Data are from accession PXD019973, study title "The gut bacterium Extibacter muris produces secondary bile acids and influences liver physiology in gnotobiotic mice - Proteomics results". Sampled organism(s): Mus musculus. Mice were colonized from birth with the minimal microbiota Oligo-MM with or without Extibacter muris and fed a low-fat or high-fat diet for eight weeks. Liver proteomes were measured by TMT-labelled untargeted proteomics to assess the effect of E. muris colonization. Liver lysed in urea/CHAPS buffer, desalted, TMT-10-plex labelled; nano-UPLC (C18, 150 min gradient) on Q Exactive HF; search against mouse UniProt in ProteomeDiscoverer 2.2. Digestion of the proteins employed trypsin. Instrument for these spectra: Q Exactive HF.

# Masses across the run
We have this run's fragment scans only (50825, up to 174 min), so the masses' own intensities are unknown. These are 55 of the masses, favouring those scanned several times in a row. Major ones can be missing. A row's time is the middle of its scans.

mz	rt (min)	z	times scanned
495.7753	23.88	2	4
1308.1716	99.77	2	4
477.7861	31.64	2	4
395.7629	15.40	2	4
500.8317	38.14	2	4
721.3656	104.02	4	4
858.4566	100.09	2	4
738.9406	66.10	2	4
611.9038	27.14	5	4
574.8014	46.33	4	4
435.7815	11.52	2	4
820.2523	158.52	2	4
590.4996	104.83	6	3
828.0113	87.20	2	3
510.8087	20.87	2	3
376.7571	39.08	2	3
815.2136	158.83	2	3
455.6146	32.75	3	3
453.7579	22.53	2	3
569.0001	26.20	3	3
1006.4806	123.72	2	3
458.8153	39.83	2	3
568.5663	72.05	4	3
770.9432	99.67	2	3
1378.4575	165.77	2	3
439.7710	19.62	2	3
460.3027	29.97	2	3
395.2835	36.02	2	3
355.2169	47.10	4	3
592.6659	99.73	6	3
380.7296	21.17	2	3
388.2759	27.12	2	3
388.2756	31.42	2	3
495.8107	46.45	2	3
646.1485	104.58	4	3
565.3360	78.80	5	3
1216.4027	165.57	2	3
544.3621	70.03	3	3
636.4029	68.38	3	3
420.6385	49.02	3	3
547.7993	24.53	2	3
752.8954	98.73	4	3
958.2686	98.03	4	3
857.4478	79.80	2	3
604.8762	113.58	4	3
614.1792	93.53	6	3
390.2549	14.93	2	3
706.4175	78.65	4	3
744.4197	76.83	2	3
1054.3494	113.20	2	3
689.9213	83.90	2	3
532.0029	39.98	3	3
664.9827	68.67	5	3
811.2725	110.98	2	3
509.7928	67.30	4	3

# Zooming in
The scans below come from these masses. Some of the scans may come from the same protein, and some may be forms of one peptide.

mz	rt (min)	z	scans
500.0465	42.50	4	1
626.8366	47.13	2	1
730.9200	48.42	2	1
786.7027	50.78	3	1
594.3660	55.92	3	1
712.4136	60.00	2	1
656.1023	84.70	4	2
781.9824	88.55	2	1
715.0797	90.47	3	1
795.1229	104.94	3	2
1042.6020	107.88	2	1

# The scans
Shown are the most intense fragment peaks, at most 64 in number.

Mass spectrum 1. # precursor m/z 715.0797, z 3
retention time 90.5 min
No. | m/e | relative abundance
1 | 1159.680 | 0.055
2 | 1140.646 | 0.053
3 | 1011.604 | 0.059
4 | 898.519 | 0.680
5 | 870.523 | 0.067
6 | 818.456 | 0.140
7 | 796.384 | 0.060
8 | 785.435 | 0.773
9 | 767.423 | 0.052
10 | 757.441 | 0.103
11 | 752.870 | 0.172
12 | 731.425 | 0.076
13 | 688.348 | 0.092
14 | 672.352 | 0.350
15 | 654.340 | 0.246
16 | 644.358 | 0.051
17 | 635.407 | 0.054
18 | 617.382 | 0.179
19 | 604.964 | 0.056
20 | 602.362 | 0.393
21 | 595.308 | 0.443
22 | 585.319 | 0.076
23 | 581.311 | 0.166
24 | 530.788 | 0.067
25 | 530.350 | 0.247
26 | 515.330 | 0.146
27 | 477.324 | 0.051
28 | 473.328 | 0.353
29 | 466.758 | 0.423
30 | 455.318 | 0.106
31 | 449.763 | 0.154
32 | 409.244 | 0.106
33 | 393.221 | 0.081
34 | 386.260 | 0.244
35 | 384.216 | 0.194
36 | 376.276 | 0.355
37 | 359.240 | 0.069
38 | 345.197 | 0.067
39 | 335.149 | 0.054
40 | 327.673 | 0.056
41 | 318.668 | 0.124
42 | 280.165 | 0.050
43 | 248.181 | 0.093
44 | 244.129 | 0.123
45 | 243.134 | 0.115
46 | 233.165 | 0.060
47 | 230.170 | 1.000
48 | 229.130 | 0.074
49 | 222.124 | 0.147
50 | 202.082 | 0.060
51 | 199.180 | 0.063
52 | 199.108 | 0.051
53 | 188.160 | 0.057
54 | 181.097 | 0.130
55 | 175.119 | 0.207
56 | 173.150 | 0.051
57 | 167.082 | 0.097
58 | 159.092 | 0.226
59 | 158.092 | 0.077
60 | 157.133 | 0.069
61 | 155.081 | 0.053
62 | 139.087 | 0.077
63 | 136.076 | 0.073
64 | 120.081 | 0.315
Peak assignments:
| m/z | ion |
|---|---|
| 376.28 | y1+ +K[TMT6plex] |
| 473.33 | y2+ +P |
| 530.35 | y3+ +G |
| 617.38 | y4+ +S |
| 731.43 | y5+ +N |
| 818.46 | y6+ +S |
| 585.32 | b5+ |
| 672.35 | b6+ +S |
| 785.44 | b7+ +L |
| 898.52 | b8+ +L |
| 1011.60 | b9+ +I |
| 1140.65 | b10+ +E |
| 455.32 | y2-H2O+ |
| 654.34 | b6-H2O+ |
| 767.42 | b7-H2O+ |
| 644.36 | a6+ |
| 757.44 | a7+ |
| 870.52 | a8+ |
| 202.08 | GGS internal |
| 230.17 | whole tag |
Best match: [TMT6plex]-GPGGSSLLIEALSNSGPK[TMT6plex] picked at isotope +1
How sure: 0.90
Could also be: none in contention

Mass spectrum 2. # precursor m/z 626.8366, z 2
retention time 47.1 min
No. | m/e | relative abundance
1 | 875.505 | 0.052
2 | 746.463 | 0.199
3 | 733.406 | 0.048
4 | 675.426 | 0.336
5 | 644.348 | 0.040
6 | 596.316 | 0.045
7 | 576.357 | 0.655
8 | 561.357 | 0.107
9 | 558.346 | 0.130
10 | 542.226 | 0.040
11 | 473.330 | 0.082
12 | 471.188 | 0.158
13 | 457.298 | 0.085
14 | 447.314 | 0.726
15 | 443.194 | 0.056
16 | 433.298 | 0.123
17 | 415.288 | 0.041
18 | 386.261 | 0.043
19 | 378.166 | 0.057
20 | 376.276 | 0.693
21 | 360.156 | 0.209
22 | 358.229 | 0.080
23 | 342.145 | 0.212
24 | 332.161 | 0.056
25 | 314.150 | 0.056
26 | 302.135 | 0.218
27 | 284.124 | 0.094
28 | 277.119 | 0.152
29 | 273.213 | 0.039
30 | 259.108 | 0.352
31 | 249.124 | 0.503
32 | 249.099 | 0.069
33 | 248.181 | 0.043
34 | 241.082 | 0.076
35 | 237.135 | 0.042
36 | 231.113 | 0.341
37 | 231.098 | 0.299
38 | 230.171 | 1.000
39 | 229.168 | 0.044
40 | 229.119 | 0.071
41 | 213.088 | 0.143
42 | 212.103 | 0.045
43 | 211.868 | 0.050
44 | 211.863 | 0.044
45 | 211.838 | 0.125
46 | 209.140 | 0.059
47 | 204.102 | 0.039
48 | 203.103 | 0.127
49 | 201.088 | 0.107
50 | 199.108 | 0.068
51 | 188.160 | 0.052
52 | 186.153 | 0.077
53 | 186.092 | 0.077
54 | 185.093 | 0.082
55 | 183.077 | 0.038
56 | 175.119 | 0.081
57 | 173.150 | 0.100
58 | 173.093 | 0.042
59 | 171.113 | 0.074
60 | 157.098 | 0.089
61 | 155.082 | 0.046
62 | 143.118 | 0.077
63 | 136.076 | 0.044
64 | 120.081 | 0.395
Peak assignments:
| m/z | ion |
|---|---|
| 376.28 | y1+ +K[TMT6plex] |
| 447.31 | y2+ +A |
| 576.36 | y3+ +E |
| 675.43 | y4+ +V |
| 746.46 | y5+ +A |
| 875.51 | y6+ +E |
| 277.12 | b2+ +EF |
| 378.17 | b3+ +T |
| 558.35 | y3-H2O+ |
| 259.11 | b2-H2O+ |
| 360.16 | b3-H2O+ |
| 249.12 | a2+ |
| 143.12 | AV-CO internal |
| 171.11 | AV internal |
| 173.09 | EA-CO internal |
| 183.08 | EA-H2O internal |
| 201.09 | EA internal |
| 203.10 | TE-CO internal |
| 213.09 | TE-H2O internal |
| 229.12 | VE internal |
| 231.10 | TE internal |
| 284.12 | TEA-H2O internal |
| 302.14 | TEA internal |
| 120.08 | Imm-F |
| 230.17 | whole tag |
Best match: EFTEAVEAK[TMT6plex]
How sure: 0.99
Could also be: none in contention
Protein: Prohibitin 1 (Phb1, P67778)

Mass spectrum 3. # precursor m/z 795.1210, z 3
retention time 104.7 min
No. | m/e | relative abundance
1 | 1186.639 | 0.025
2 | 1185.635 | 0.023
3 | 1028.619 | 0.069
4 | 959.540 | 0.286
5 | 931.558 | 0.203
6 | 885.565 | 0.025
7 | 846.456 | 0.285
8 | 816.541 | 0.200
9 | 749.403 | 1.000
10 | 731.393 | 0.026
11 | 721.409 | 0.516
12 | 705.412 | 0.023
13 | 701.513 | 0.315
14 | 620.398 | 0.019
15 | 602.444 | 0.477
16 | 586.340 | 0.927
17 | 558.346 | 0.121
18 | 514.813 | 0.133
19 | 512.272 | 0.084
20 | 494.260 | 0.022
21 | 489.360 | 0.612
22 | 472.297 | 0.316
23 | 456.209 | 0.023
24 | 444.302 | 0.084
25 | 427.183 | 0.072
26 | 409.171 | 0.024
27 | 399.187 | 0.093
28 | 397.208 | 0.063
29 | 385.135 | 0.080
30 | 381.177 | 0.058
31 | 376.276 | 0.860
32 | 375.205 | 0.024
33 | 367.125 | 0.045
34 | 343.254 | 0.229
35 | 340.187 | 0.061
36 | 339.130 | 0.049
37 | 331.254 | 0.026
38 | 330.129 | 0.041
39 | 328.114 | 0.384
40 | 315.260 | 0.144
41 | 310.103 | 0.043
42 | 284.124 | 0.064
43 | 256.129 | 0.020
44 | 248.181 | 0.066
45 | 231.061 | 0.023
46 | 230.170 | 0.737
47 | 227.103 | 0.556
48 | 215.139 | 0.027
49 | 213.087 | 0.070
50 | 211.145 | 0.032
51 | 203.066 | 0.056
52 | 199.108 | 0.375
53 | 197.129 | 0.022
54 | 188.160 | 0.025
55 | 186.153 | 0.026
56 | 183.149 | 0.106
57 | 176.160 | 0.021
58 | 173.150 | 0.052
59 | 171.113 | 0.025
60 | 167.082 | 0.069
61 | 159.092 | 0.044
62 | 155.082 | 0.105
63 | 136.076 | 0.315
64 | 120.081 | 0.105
Peak assignments:
| m/z | ion |
|---|---|
| 376.28 | y1+ +K[TMT6plex] |
| 489.36 | y2+ +L |
| 602.44 | y3+ +L |
| 701.51 | y4+ +V |
| 816.54 | y5+ +D |
| 931.56 | y6+ +N[Deamidated] |
| 1028.62 | y7+ +P |
| 514.81 | y7++ |
| 343.25 | b1+ +[TMT6plex]-L |
| 472.30 | b2+ +E |
| 586.34 | b3+ +N |
| 749.40 | b4+ +Y |
| 846.46 | b5+ +P |
| 959.54 | b6+ +I |
| 1185.64 | b8+ +PE |
| 731.39 | b4-H2O+ |
| 315.26 | a1+ |
| 444.30 | a2+ |
| 558.35 | a3+ |
| 721.41 | a4+ |
| 155.08 | GP internal |
| 171.11 | LG internal |
| 183.15 | PI-CO internal |
| 199.11 | PE-CO internal |
| 203.07 | N[Deamidated]D-CO internal |
| 211.15 | PI internal |
| 213.09 | PN[Deamidated] internal |
| 227.10 | PE internal |
| 231.06 | N[Deamidated]D internal |
| 328.11 | PN[Deamidated]D internal |
| 330.13 | N[Deamidated]DV internal |
| 340.19 | IPE internal |
| 385.14 | GPN[Deamidated]D internal |
| 397.21 | PELG internal |
| 427.18 | PN[Deamidated]DV internal |
| 494.26 | PELGP internal |
| 136.08 | Imm-Y |
| 230.17 | whole tag |
| 1186.64 | b8+ 13C |
Best match: [TMT6plex]-LENYPIPELGPN[Deamidated]DVLLK[TMT6plex]
How sure: 0.99
Could also be: none in contention
Protein: Sorbitol dehydrogenase (Sord, Q64442)

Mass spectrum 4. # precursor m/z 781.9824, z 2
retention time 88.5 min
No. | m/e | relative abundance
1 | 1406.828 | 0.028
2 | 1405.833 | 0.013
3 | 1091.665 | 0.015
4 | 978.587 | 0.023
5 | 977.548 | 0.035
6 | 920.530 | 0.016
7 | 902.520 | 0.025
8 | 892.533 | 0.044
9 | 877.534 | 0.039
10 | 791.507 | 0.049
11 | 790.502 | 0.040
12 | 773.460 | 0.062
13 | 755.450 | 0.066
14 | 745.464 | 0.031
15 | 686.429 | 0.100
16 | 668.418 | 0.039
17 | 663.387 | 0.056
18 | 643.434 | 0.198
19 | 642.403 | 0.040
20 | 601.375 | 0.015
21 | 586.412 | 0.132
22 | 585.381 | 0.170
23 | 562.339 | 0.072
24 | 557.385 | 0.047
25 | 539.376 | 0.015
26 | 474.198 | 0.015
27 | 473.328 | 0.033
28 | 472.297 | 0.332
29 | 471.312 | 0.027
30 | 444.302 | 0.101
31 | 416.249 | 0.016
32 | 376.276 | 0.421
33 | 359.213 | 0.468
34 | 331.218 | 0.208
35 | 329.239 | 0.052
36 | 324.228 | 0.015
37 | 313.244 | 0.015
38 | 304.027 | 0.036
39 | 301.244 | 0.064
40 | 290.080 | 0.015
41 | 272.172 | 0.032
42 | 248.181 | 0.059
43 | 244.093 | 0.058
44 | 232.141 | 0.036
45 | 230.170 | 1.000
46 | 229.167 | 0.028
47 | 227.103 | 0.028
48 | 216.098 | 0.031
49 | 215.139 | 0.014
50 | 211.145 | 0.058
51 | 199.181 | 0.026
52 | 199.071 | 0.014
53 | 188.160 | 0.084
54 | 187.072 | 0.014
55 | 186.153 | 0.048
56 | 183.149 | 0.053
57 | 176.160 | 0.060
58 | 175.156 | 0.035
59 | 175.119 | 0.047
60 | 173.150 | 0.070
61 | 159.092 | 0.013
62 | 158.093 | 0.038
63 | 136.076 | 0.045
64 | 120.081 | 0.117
Peak assignments:
| m/z | ion |
|---|---|
| 376.28 | y1+ +K[TMT6plex] |
| 586.41 | y3+ +PL |
| 643.43 | y4+ +G |
| 790.50 | y5+ +F |
| 877.53 | y6+ +S |
| 978.59 | y7+ +T |
| 1091.67 | y8+ +L |
| 359.21 | b1+ +[TMT6plex]-E |
| 472.30 | b2+ +L |
| 585.38 | b3+ +L |
| 686.43 | b4+ +T |
| 773.46 | b5+ +S |
| 920.53 | b6+ +F |
| 977.55 | b7+ +G |
| 668.42 | b4-H2O+ |
| 755.45 | b5-H2O+ |
| 902.52 | b6-H2O+ |
| 331.22 | a1+ |
| 444.30 | a2+ |
| 557.39 | a3+ |
| 745.46 | a5+ |
| 892.53 | a6+ |
| 183.15 | PL-CO internal |
| 211.15 | PL internal |
| 215.14 | LT internal |
| 120.08 | Imm-F |
| 230.17 | whole tag |
Best match: [TMT6plex]-ELLTSFGPLK[TMT6plex]
How sure: 0.99
Could also be: none in contention
Protein: Splicing factor U2AF 65 kDa subunit (U2af2, P26369)

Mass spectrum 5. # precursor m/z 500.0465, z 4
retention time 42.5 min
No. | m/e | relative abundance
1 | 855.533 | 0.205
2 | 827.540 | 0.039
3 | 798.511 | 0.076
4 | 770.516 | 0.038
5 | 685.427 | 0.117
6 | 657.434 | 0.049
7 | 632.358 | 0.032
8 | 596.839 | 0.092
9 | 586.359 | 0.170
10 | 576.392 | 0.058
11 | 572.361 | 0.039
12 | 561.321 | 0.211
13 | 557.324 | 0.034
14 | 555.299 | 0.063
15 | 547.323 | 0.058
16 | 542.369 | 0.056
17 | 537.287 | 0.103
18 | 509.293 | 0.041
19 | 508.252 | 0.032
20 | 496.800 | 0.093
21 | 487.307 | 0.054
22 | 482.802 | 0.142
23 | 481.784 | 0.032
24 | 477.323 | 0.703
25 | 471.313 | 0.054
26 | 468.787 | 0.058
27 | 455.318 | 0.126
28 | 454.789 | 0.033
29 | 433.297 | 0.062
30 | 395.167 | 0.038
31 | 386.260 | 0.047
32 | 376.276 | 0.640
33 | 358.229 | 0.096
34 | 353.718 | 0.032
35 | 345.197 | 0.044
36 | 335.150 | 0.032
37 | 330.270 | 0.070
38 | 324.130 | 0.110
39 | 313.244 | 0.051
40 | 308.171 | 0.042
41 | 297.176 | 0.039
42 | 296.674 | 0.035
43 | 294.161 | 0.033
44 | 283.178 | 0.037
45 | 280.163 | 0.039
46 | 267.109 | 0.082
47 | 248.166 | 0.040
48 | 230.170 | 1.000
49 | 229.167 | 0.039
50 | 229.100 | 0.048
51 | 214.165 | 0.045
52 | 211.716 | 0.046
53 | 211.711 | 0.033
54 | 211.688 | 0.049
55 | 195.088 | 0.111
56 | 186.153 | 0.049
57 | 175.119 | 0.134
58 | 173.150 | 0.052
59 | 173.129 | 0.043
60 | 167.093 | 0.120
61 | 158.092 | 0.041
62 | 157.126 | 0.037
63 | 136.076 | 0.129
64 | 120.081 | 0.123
Peak assignments:
| m/z | ion |
|---|---|
| 376.28 | y1+ +K[TMT6plex] |
| 477.32 | y2+ +T |
| 576.39 | y3+ +V |
| 455.32 | b2+ +K[TMT6plex]P |
| 586.36 | b3+ +M |
| 685.43 | b4+ +V |
| 798.51 | b5+ +L |
| 855.53 | b6+ +G |
| 496.80 | b7++ +H |
| 561.32 | b8++ +E |
| 596.84 | b9++ +A |
| 632.36 | b10++ +A |
| 330.27 | a1+ |
| 657.43 | a4+ |
| 770.52 | a5+ |
| 827.54 | a6+ |
| 167.09 | GH-CO internal |
| 195.09 | GH internal |
| 229.10 | PM internal |
| 267.11 | HE internal |
| 308.17 | LGH internal |
| 324.13 | GHE internal |
| 395.17 | GHEA internal |
| 230.17 | whole tag |
Best match: K[TMT6plex]PMVLGHEAAGTVTK[TMT6plex]
How sure: 0.98
Could also be: none in contention
Protein: Sorbitol dehydrogenase (Sord, Q64442)

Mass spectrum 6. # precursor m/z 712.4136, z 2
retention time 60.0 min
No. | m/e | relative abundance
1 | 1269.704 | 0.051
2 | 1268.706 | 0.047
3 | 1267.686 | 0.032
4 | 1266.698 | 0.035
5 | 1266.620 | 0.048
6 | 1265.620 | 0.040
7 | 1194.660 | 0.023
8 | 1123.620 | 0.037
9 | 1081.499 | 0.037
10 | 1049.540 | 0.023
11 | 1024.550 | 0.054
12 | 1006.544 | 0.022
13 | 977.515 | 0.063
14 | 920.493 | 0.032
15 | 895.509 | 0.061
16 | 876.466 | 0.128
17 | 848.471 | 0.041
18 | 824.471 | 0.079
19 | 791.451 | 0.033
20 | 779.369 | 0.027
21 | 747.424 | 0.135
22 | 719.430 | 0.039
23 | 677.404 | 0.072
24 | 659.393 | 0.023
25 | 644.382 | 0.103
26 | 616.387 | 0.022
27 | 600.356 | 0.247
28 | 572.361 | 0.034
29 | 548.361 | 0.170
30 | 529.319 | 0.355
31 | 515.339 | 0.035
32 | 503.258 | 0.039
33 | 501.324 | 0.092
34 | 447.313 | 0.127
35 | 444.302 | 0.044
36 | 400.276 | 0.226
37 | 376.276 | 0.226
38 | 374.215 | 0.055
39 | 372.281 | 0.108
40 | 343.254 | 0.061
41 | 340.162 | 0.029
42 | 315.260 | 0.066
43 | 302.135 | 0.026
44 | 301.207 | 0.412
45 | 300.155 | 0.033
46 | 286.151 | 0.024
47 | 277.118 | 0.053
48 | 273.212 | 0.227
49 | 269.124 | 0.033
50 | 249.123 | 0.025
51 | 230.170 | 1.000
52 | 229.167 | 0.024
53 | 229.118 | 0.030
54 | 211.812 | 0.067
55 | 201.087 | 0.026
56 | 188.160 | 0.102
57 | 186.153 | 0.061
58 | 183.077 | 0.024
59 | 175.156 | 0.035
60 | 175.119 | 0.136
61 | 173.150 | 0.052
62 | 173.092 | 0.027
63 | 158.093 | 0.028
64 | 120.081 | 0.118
Peak assignments:
| m/z | ion |
|---|---|
| 376.28 | y1+ +K[TMT6plex] |
| 447.31 | y2+ +A |
| 548.36 | y3+ +T |
| 677.40 | y4+ +E |
| 824.47 | y5+ +F |
| 895.51 | y6+ +A |
| 1024.55 | y7+ +E |
| 1123.62 | y8+ +V |
| 301.21 | b1+ +[TMT6plex]-A |
| 400.28 | b2+ +V |
| 529.32 | b3+ +E |
| 600.36 | b4+ +A |
| 747.42 | b5+ +F |
| 876.47 | b6+ +E |
| 977.52 | b7+ +T |
| 659.39 | y4-H2O+ |
| 1006.54 | y7-H2O+ |
| 273.21 | a1+ |
| 372.28 | a2+ |
| 501.32 | a3+ |
| 572.36 | a4+ |
| 719.43 | a5+ |
| 848.47 | a6+ |
| 173.09 | TA internal |
| 183.08 | EA-H2O internal |
| 201.09 | EA internal |
| 229.12 | VE internal |
| 249.12 | FE-CO internal |
| 277.12 | FE internal |
| 300.16 | VEA internal |
| 302.14 | ETA internal |
| 120.08 | Imm-F |
| 230.17 | whole tag |
Best match: [TMT6plex]-AVEAFETAK[TMT6plex]
How sure: 0.99
Could also be: none in contention
Protein: Sorbitol dehydrogenase (Sord, Q64442)

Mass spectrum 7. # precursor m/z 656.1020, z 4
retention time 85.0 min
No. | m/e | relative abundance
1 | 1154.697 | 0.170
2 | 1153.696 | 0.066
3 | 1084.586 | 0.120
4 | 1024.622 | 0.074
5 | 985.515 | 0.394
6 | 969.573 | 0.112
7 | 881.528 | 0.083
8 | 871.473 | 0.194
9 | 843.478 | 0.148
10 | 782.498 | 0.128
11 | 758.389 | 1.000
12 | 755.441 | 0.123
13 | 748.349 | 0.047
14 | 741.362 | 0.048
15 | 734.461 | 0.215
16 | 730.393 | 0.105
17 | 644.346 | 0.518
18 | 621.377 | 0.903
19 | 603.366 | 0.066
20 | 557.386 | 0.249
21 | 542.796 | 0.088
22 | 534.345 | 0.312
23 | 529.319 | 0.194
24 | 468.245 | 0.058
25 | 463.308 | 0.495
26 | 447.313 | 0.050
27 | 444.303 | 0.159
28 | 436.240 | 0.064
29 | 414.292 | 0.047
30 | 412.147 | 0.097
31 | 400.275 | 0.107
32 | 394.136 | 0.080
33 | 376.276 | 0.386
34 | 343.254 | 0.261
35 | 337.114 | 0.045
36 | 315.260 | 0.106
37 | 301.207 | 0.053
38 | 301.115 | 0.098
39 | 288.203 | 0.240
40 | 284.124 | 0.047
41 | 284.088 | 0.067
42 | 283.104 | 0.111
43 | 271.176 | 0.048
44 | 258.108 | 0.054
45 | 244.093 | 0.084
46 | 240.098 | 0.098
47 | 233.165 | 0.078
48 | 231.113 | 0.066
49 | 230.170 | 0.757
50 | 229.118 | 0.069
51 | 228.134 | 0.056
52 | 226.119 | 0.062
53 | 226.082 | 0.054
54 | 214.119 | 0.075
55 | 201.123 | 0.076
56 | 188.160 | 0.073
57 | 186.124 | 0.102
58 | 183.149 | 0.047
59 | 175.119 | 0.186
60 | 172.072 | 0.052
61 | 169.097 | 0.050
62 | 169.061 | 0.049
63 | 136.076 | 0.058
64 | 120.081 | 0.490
Peak assignments:
| m/z | ion |
|---|---|
| 376.28 | y1+ +K[TMT6plex] |
| 463.31 | y2+ +S |
| 534.35 | y3+ +A |
| 621.38 | y4+ +S |
| 734.46 | y5+ +I |
| 881.53 | y6+ +F |
| 343.25 | b1+ +[TMT6plex]-L |
| 400.28 | b2+ +G |
| 529.32 | b3+ +E |
| 644.35 | b4+ +D |
| 758.39 | b5+ +N |
| 871.47 | b6+ +I |
| 985.52 | b7+ +N |
| 1084.59 | b8+ +V |
| 603.37 | y4-H2O+ |
| 741.36 | b5-NH3+ |
| 315.26 | a1+ |
| 730.39 | a5+ |
| 843.48 | a6+ |
| 172.07 | GN internal |
| 186.12 | NV-CO internal |
| 201.12 | IS internal |
| 214.12 | NV internal |
| 226.08 | NE-H2O internal |
| 228.13 | NI internal |
| 229.12 | VE internal |
| 240.10 | EQ-H2O internal |
| 244.09 | NE internal |
| 258.11 | EQ internal |
| 283.10 | EGN-H2O internal |
| 301.12 | EGN internal |
| 120.08 | Imm-F |
| 230.17 | whole tag |
Best match: [TMT6plex]-LGEDNINVVEGNEQFISASK[TMT6plex]
How sure: 0.99
Could also be: none in contention
Protein: Serine protease 1 (PRSS1, P00760, Bos taurus), a common contaminant

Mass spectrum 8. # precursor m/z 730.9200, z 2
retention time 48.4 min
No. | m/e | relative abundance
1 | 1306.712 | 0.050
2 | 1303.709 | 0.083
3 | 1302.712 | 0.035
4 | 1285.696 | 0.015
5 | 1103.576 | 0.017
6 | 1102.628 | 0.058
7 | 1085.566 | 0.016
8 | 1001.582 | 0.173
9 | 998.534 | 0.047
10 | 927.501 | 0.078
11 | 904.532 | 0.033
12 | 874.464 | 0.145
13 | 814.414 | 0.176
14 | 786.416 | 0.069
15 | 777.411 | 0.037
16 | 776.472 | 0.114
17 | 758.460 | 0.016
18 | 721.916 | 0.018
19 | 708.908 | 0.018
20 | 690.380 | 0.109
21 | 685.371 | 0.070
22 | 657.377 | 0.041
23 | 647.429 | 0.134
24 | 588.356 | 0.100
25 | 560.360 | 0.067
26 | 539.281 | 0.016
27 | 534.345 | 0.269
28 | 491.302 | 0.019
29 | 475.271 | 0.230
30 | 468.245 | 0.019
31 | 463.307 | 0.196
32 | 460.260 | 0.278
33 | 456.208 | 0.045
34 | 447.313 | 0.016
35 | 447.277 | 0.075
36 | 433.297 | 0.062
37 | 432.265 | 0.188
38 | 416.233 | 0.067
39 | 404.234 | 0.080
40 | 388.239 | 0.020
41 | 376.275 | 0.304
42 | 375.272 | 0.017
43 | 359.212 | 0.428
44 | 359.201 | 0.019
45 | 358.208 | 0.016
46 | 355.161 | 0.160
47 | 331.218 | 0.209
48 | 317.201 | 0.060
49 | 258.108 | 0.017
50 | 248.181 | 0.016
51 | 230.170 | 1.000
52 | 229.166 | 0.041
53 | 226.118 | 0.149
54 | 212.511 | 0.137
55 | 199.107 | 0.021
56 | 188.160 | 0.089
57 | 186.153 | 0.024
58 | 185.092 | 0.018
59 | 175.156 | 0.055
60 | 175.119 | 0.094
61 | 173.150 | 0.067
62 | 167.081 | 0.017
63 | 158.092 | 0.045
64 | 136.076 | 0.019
Peak assignments:
| m/z | ion |
|---|---|
| 376.28 | y1+ +K[TMT6plex] |
| 463.31 | y2+ +S |
| 534.35 | y3+ +A |
| 647.43 | y4+ +I |
| 776.47 | y5+ +E |
| 904.53 | y6+ +Q |
| 1001.58 | y7+ +P |
| 1102.63 | y8+ +T |
| 359.21 | b1+ +[TMT6plex]-E |
| 460.26 | b2+ +T |
| 685.37 | b4+ +PQ |
| 814.41 | b5+ +E |
| 927.50 | b6+ +I |
| 998.53 | b7+ +A |
| 1085.57 | b8+ +S |
| 758.46 | y5-H2O+ |
| 331.22 | a1+ |
| 432.27 | a2+ |
| 657.38 | a4+ |
| 786.42 | a5+ |
| 721.92 | p-H2O++ |
| 199.11 | TP internal |
| 226.12 | PQ internal |
| 258.11 | QE internal |
| 355.16 | PQE internal |
| 456.21 | TPQE internal |
| 468.25 | PQEI internal |
| 539.28 | PQEIA internal |
| 230.17 | whole tag |
Best match: [TMT6plex]-ETPQEIASK[TMT6plex]
How sure: 0.99
Could also be: none in contention
Protein: Sorbitol dehydrogenase (Sord, Q64442)

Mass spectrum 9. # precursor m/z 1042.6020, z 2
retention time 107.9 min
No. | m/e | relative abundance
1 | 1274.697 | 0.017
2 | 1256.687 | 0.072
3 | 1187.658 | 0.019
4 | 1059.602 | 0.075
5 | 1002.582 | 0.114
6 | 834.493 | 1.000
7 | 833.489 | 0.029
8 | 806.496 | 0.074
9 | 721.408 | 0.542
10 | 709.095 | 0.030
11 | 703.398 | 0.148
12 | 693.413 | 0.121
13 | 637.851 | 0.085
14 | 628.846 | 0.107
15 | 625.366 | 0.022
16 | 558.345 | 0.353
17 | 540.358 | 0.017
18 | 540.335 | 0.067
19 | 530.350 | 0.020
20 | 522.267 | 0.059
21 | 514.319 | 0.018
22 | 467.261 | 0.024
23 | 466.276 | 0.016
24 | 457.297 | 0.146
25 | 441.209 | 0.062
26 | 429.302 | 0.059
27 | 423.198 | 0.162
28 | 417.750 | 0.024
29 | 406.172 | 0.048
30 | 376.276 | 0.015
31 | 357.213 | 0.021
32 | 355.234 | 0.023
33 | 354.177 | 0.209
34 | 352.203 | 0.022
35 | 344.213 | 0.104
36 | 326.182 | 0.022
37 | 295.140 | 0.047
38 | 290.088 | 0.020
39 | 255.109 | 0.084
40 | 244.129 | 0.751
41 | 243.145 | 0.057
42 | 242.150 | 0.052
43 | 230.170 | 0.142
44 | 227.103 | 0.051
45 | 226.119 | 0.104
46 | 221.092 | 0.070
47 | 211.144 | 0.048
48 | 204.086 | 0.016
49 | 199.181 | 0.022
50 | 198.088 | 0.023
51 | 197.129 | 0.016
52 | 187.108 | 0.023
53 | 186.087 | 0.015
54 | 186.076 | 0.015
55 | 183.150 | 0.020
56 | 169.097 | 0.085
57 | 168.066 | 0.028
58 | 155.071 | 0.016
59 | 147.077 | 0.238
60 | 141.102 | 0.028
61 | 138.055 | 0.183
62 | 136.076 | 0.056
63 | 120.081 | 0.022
Peak assignments:
| m/z | ion |
|---|---|
| 147.08 | y1+ +Q |
| 244.13 | y2+ +P |
| 357.21 | y3+ +L |
| 344.21 | b1+ +[TMT6plex]-N |
| 457.30 | b2+ +I |
| 558.35 | b3+ +T |
| 721.41 | b4+ +Y |
| 834.49 | b5+ +L |
| 1002.58 | b7+ +PA |
| 1059.60 | b8+ +G |
| 1187.66 | b9+ +Q |
| 1274.70 | b10+ +S |
| 226.12 | y2-H2O+ |
| 227.10 | y2-NH3+ |
| 467.26 | y4-H2O+ |
| 540.34 | b3-H2O+ |
| 703.40 | b4-H2O+ |
| 1256.69 | b10-H2O+ |
| 429.30 | a2+ |
| 530.35 | a3+ |
| 693.41 | a4+ |
| 806.50 | a5+ |
| 141.10 | PA-CO internal |
| 169.10 | PA internal |
| 183.15 | LP-CO internal |
| 186.09 | GQ internal |
| 187.11 | SV internal |
| 211.14 | LP internal |
| 242.15 | LQ internal |
| 354.18 | PAGQ internal |
| 355.23 | LLQ internal |
| 441.21 | PAGQS internal |
| 136.08 | Imm-Y |
| 230.17 | whole tag |
Best match: [TMT6plex]-NITYLPAGQSVLLQLPQ
How sure: 0.99
Could also be: none in contention
Protein: Prohibitin 1 (Phb1, P67778)

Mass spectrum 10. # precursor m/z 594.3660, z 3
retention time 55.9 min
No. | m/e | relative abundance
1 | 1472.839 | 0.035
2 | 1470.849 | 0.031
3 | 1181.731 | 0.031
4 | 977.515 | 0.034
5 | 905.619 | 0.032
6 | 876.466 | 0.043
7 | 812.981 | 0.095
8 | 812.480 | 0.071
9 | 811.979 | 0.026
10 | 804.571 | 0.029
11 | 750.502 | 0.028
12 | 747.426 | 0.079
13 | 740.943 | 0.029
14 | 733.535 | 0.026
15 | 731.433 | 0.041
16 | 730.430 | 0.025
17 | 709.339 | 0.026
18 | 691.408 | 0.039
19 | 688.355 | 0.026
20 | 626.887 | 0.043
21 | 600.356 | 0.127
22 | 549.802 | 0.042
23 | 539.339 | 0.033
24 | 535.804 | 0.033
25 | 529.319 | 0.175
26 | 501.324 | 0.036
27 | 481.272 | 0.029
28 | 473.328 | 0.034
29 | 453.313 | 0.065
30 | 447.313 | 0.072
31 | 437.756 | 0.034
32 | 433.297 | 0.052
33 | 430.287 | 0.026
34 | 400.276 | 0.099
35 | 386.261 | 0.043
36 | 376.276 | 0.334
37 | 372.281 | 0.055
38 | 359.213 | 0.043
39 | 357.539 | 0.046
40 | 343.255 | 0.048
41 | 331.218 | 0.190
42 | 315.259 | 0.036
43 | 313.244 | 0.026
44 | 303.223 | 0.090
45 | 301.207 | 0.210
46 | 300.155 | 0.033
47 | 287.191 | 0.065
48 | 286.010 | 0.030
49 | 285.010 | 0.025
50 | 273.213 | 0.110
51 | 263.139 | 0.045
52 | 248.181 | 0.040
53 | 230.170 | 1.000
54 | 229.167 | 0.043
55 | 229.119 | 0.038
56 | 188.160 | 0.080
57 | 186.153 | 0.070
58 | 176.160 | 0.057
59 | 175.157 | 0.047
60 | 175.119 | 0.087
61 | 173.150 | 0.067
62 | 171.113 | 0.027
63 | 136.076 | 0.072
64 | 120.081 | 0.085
Compared with scan 6, the neutral mass is about 357.26 Da heavier. The peaks in common include that scan's b1+, b2+, b3+, b4+, b5+, b6+, b7+ and y1+. Moved by the same mass: scan 6's y2+ to 804.57 (y3+ here), y3+ to 905.62 (y4+ here), y5+ to 1181.73 (y6+ here).
Peak assignments:
| m/z | ion |
|---|---|
| 376.28 | y1+ +K[TMT6plex] |
| 733.54 | y2+ +K[TMT6plex] |
| 804.57 | y3+ +A |
| 905.62 | y4+ +T |
| 453.31 | y4++ |
| 1181.73 | y6+ +FE |
| 626.89 | y7++ +A |
| 691.41 | y8++ +E |
| 740.94 | y9++ +V |
| 301.21 | b1+ +[TMT6plex]-A |
| 400.28 | b2+ +V |
| 529.32 | b3+ +E |
| 600.36 | b4+ +A |
| 747.43 | b5+ +F |
| 876.47 | b6+ +E |
| 977.52 | b7+ +T |
| 273.21 | a1+ |
| 372.28 | a2+ |
| 501.32 | a3+ |
| 300.16 | VEA internal |
| 120.08 | Imm-F |
| 230.17 | whole tag |
Best match: [TMT6plex]-AVEAFETAK[TMT6plex]K[TMT6plex]
How sure: 0.99
Could also be: none in contention
Protein: Sorbitol dehydrogenase (Sord, Q64442)

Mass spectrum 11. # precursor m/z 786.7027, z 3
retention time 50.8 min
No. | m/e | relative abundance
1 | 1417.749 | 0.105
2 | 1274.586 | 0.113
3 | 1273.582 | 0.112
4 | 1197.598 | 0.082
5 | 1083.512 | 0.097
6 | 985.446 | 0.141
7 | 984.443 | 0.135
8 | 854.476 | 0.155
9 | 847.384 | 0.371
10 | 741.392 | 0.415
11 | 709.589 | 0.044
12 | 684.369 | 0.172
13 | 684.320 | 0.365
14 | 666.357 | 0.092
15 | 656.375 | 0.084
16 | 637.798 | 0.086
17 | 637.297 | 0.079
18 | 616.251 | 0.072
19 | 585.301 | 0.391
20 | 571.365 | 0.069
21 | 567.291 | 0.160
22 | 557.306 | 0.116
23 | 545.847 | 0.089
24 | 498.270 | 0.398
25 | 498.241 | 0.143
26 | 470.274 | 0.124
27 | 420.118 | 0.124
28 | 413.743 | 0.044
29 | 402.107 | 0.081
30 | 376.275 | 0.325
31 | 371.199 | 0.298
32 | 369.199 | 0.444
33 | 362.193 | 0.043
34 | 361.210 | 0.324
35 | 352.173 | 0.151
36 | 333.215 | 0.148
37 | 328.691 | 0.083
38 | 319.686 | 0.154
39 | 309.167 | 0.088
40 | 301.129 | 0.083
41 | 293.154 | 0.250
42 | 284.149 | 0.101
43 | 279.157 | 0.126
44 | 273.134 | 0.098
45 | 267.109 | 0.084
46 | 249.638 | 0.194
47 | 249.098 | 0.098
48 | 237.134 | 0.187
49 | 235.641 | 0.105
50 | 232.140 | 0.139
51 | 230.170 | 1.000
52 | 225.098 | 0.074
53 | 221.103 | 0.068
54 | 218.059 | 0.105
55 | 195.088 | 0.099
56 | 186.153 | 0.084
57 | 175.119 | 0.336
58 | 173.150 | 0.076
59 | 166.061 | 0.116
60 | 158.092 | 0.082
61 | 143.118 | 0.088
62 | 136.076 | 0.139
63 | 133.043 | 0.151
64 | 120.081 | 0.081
Peak assignments:
| m/z | ion |
|---|---|
| 175.12 | y1+ +R |
| 232.14 | y2+ +G |
| 369.20 | y3+ +H |
| 498.24 | y4+ +E |
| 684.32 | y5+ +W |
| 847.38 | y6+ +Y |
| 984.44 | y7+ +H |
| 1083.51 | y8+ +V |
| 361.21 | b1+ +[TMT6plex]-M |
| 498.27 | b2+ +H |
| 249.64 | b2++ |
| 585.30 | b3+ +S |
| 293.15 | b3++ |
| 684.37 | b4+ +V |
| 741.39 | b5+ +G |
| 371.20 | b5++ |
| 854.48 | b6+ +I |
| 1273.58 | b10+ |
| 637.30 | b10++ |
| 158.09 | y1-NH3+ |
| 352.17 | y3-NH3+ |
| 567.29 | b3-H2O+ |
| 284.15 | b3-H2O++ |
| 666.36 | b4-H2O+ |
| 362.19 | b5-H2O++ |
| 985.45 | b15-H2O++ |
| 333.22 | a1+ |
| 470.27 | a2+ |
| 557.31 | a3+ |
| 656.38 | a4+ |
| 195.09 | HG internal |
| 218.06 | C[Carbamidomethyl]G internal |
| 225.10 | HS internal |
| 237.13 | VH internal |
| 249.10 | EH-H2O internal |
| 267.11 | EH internal |
| 273.13 | HY-CO internal |
| 301.13 | HY internal |
| 420.12 | C[Carbamidomethyl]GSD internal |
| 616.25 | HYWE internal |
| 133.04 | Imm-C(cam) |
| 136.08 | Imm-Y |
| 230.17 | whole tag |
| 637.80 | b10++ 13C |
| 1274.59 | b10+ 13C |
Best match: [TMT6plex]-MHSVGIC[Carbamidomethyl]GSDVHYWEHGR picked at isotope +2
How sure: 0.99
Could also be: none in contention
Protein: Sorbitol dehydrogenase (Sord, Q64442)

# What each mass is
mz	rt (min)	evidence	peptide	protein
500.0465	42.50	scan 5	K[TMT6plex]PMVLGHEAAGTVTK[TMT6plex]	Sord
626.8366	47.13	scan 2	EFTEAVEAK[TMT6plex]	Phb1
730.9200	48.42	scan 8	[TMT6plex]-ETPQEIASK[TMT6plex]	Sord
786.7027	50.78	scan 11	[TMT6plex]-MHSVGIC[Carbamidomethyl]GSDVHYWEHGR picked at isotope +2	Sord
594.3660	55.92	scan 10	[TMT6plex]-AVEAFETAK[TMT6plex]K[TMT6plex]	Sord
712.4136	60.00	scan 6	[TMT6plex]-AVEAFETAK[TMT6plex]	Sord
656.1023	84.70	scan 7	[TMT6plex]-LGEDNINVVEGNEQFISASK[TMT6plex]	PRSS1 of Bos taurus, a contaminant
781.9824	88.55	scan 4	[TMT6plex]-ELLTSFGPLK[TMT6plex]	U2af2
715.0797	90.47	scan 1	[TMT6plex]-GPGGSSLLIEALSNSGPK[TMT6plex] picked at isotope +1	-
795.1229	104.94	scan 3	[TMT6plex]-LENYPIPELGPN[Deamidated]DVLLK[TMT6plex]	Sord
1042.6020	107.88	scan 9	[TMT6plex]-NITYLPAGQSVLLQLPQ	Phb1

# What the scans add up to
- Scans 2 and 9: 2 peptides of Prohibitin 1 (Phb1, P67778). These scans cover residues 178-186 and 256-272 of its 272 residues.
- Scans 3, 5, 6, 8, 10 and 11: 6 peptides of Sorbitol dehydrogenase (Sord, Q64442). These scans cover residues 22-56, 64-78, 227-235 and 331-340 of its 357 residues.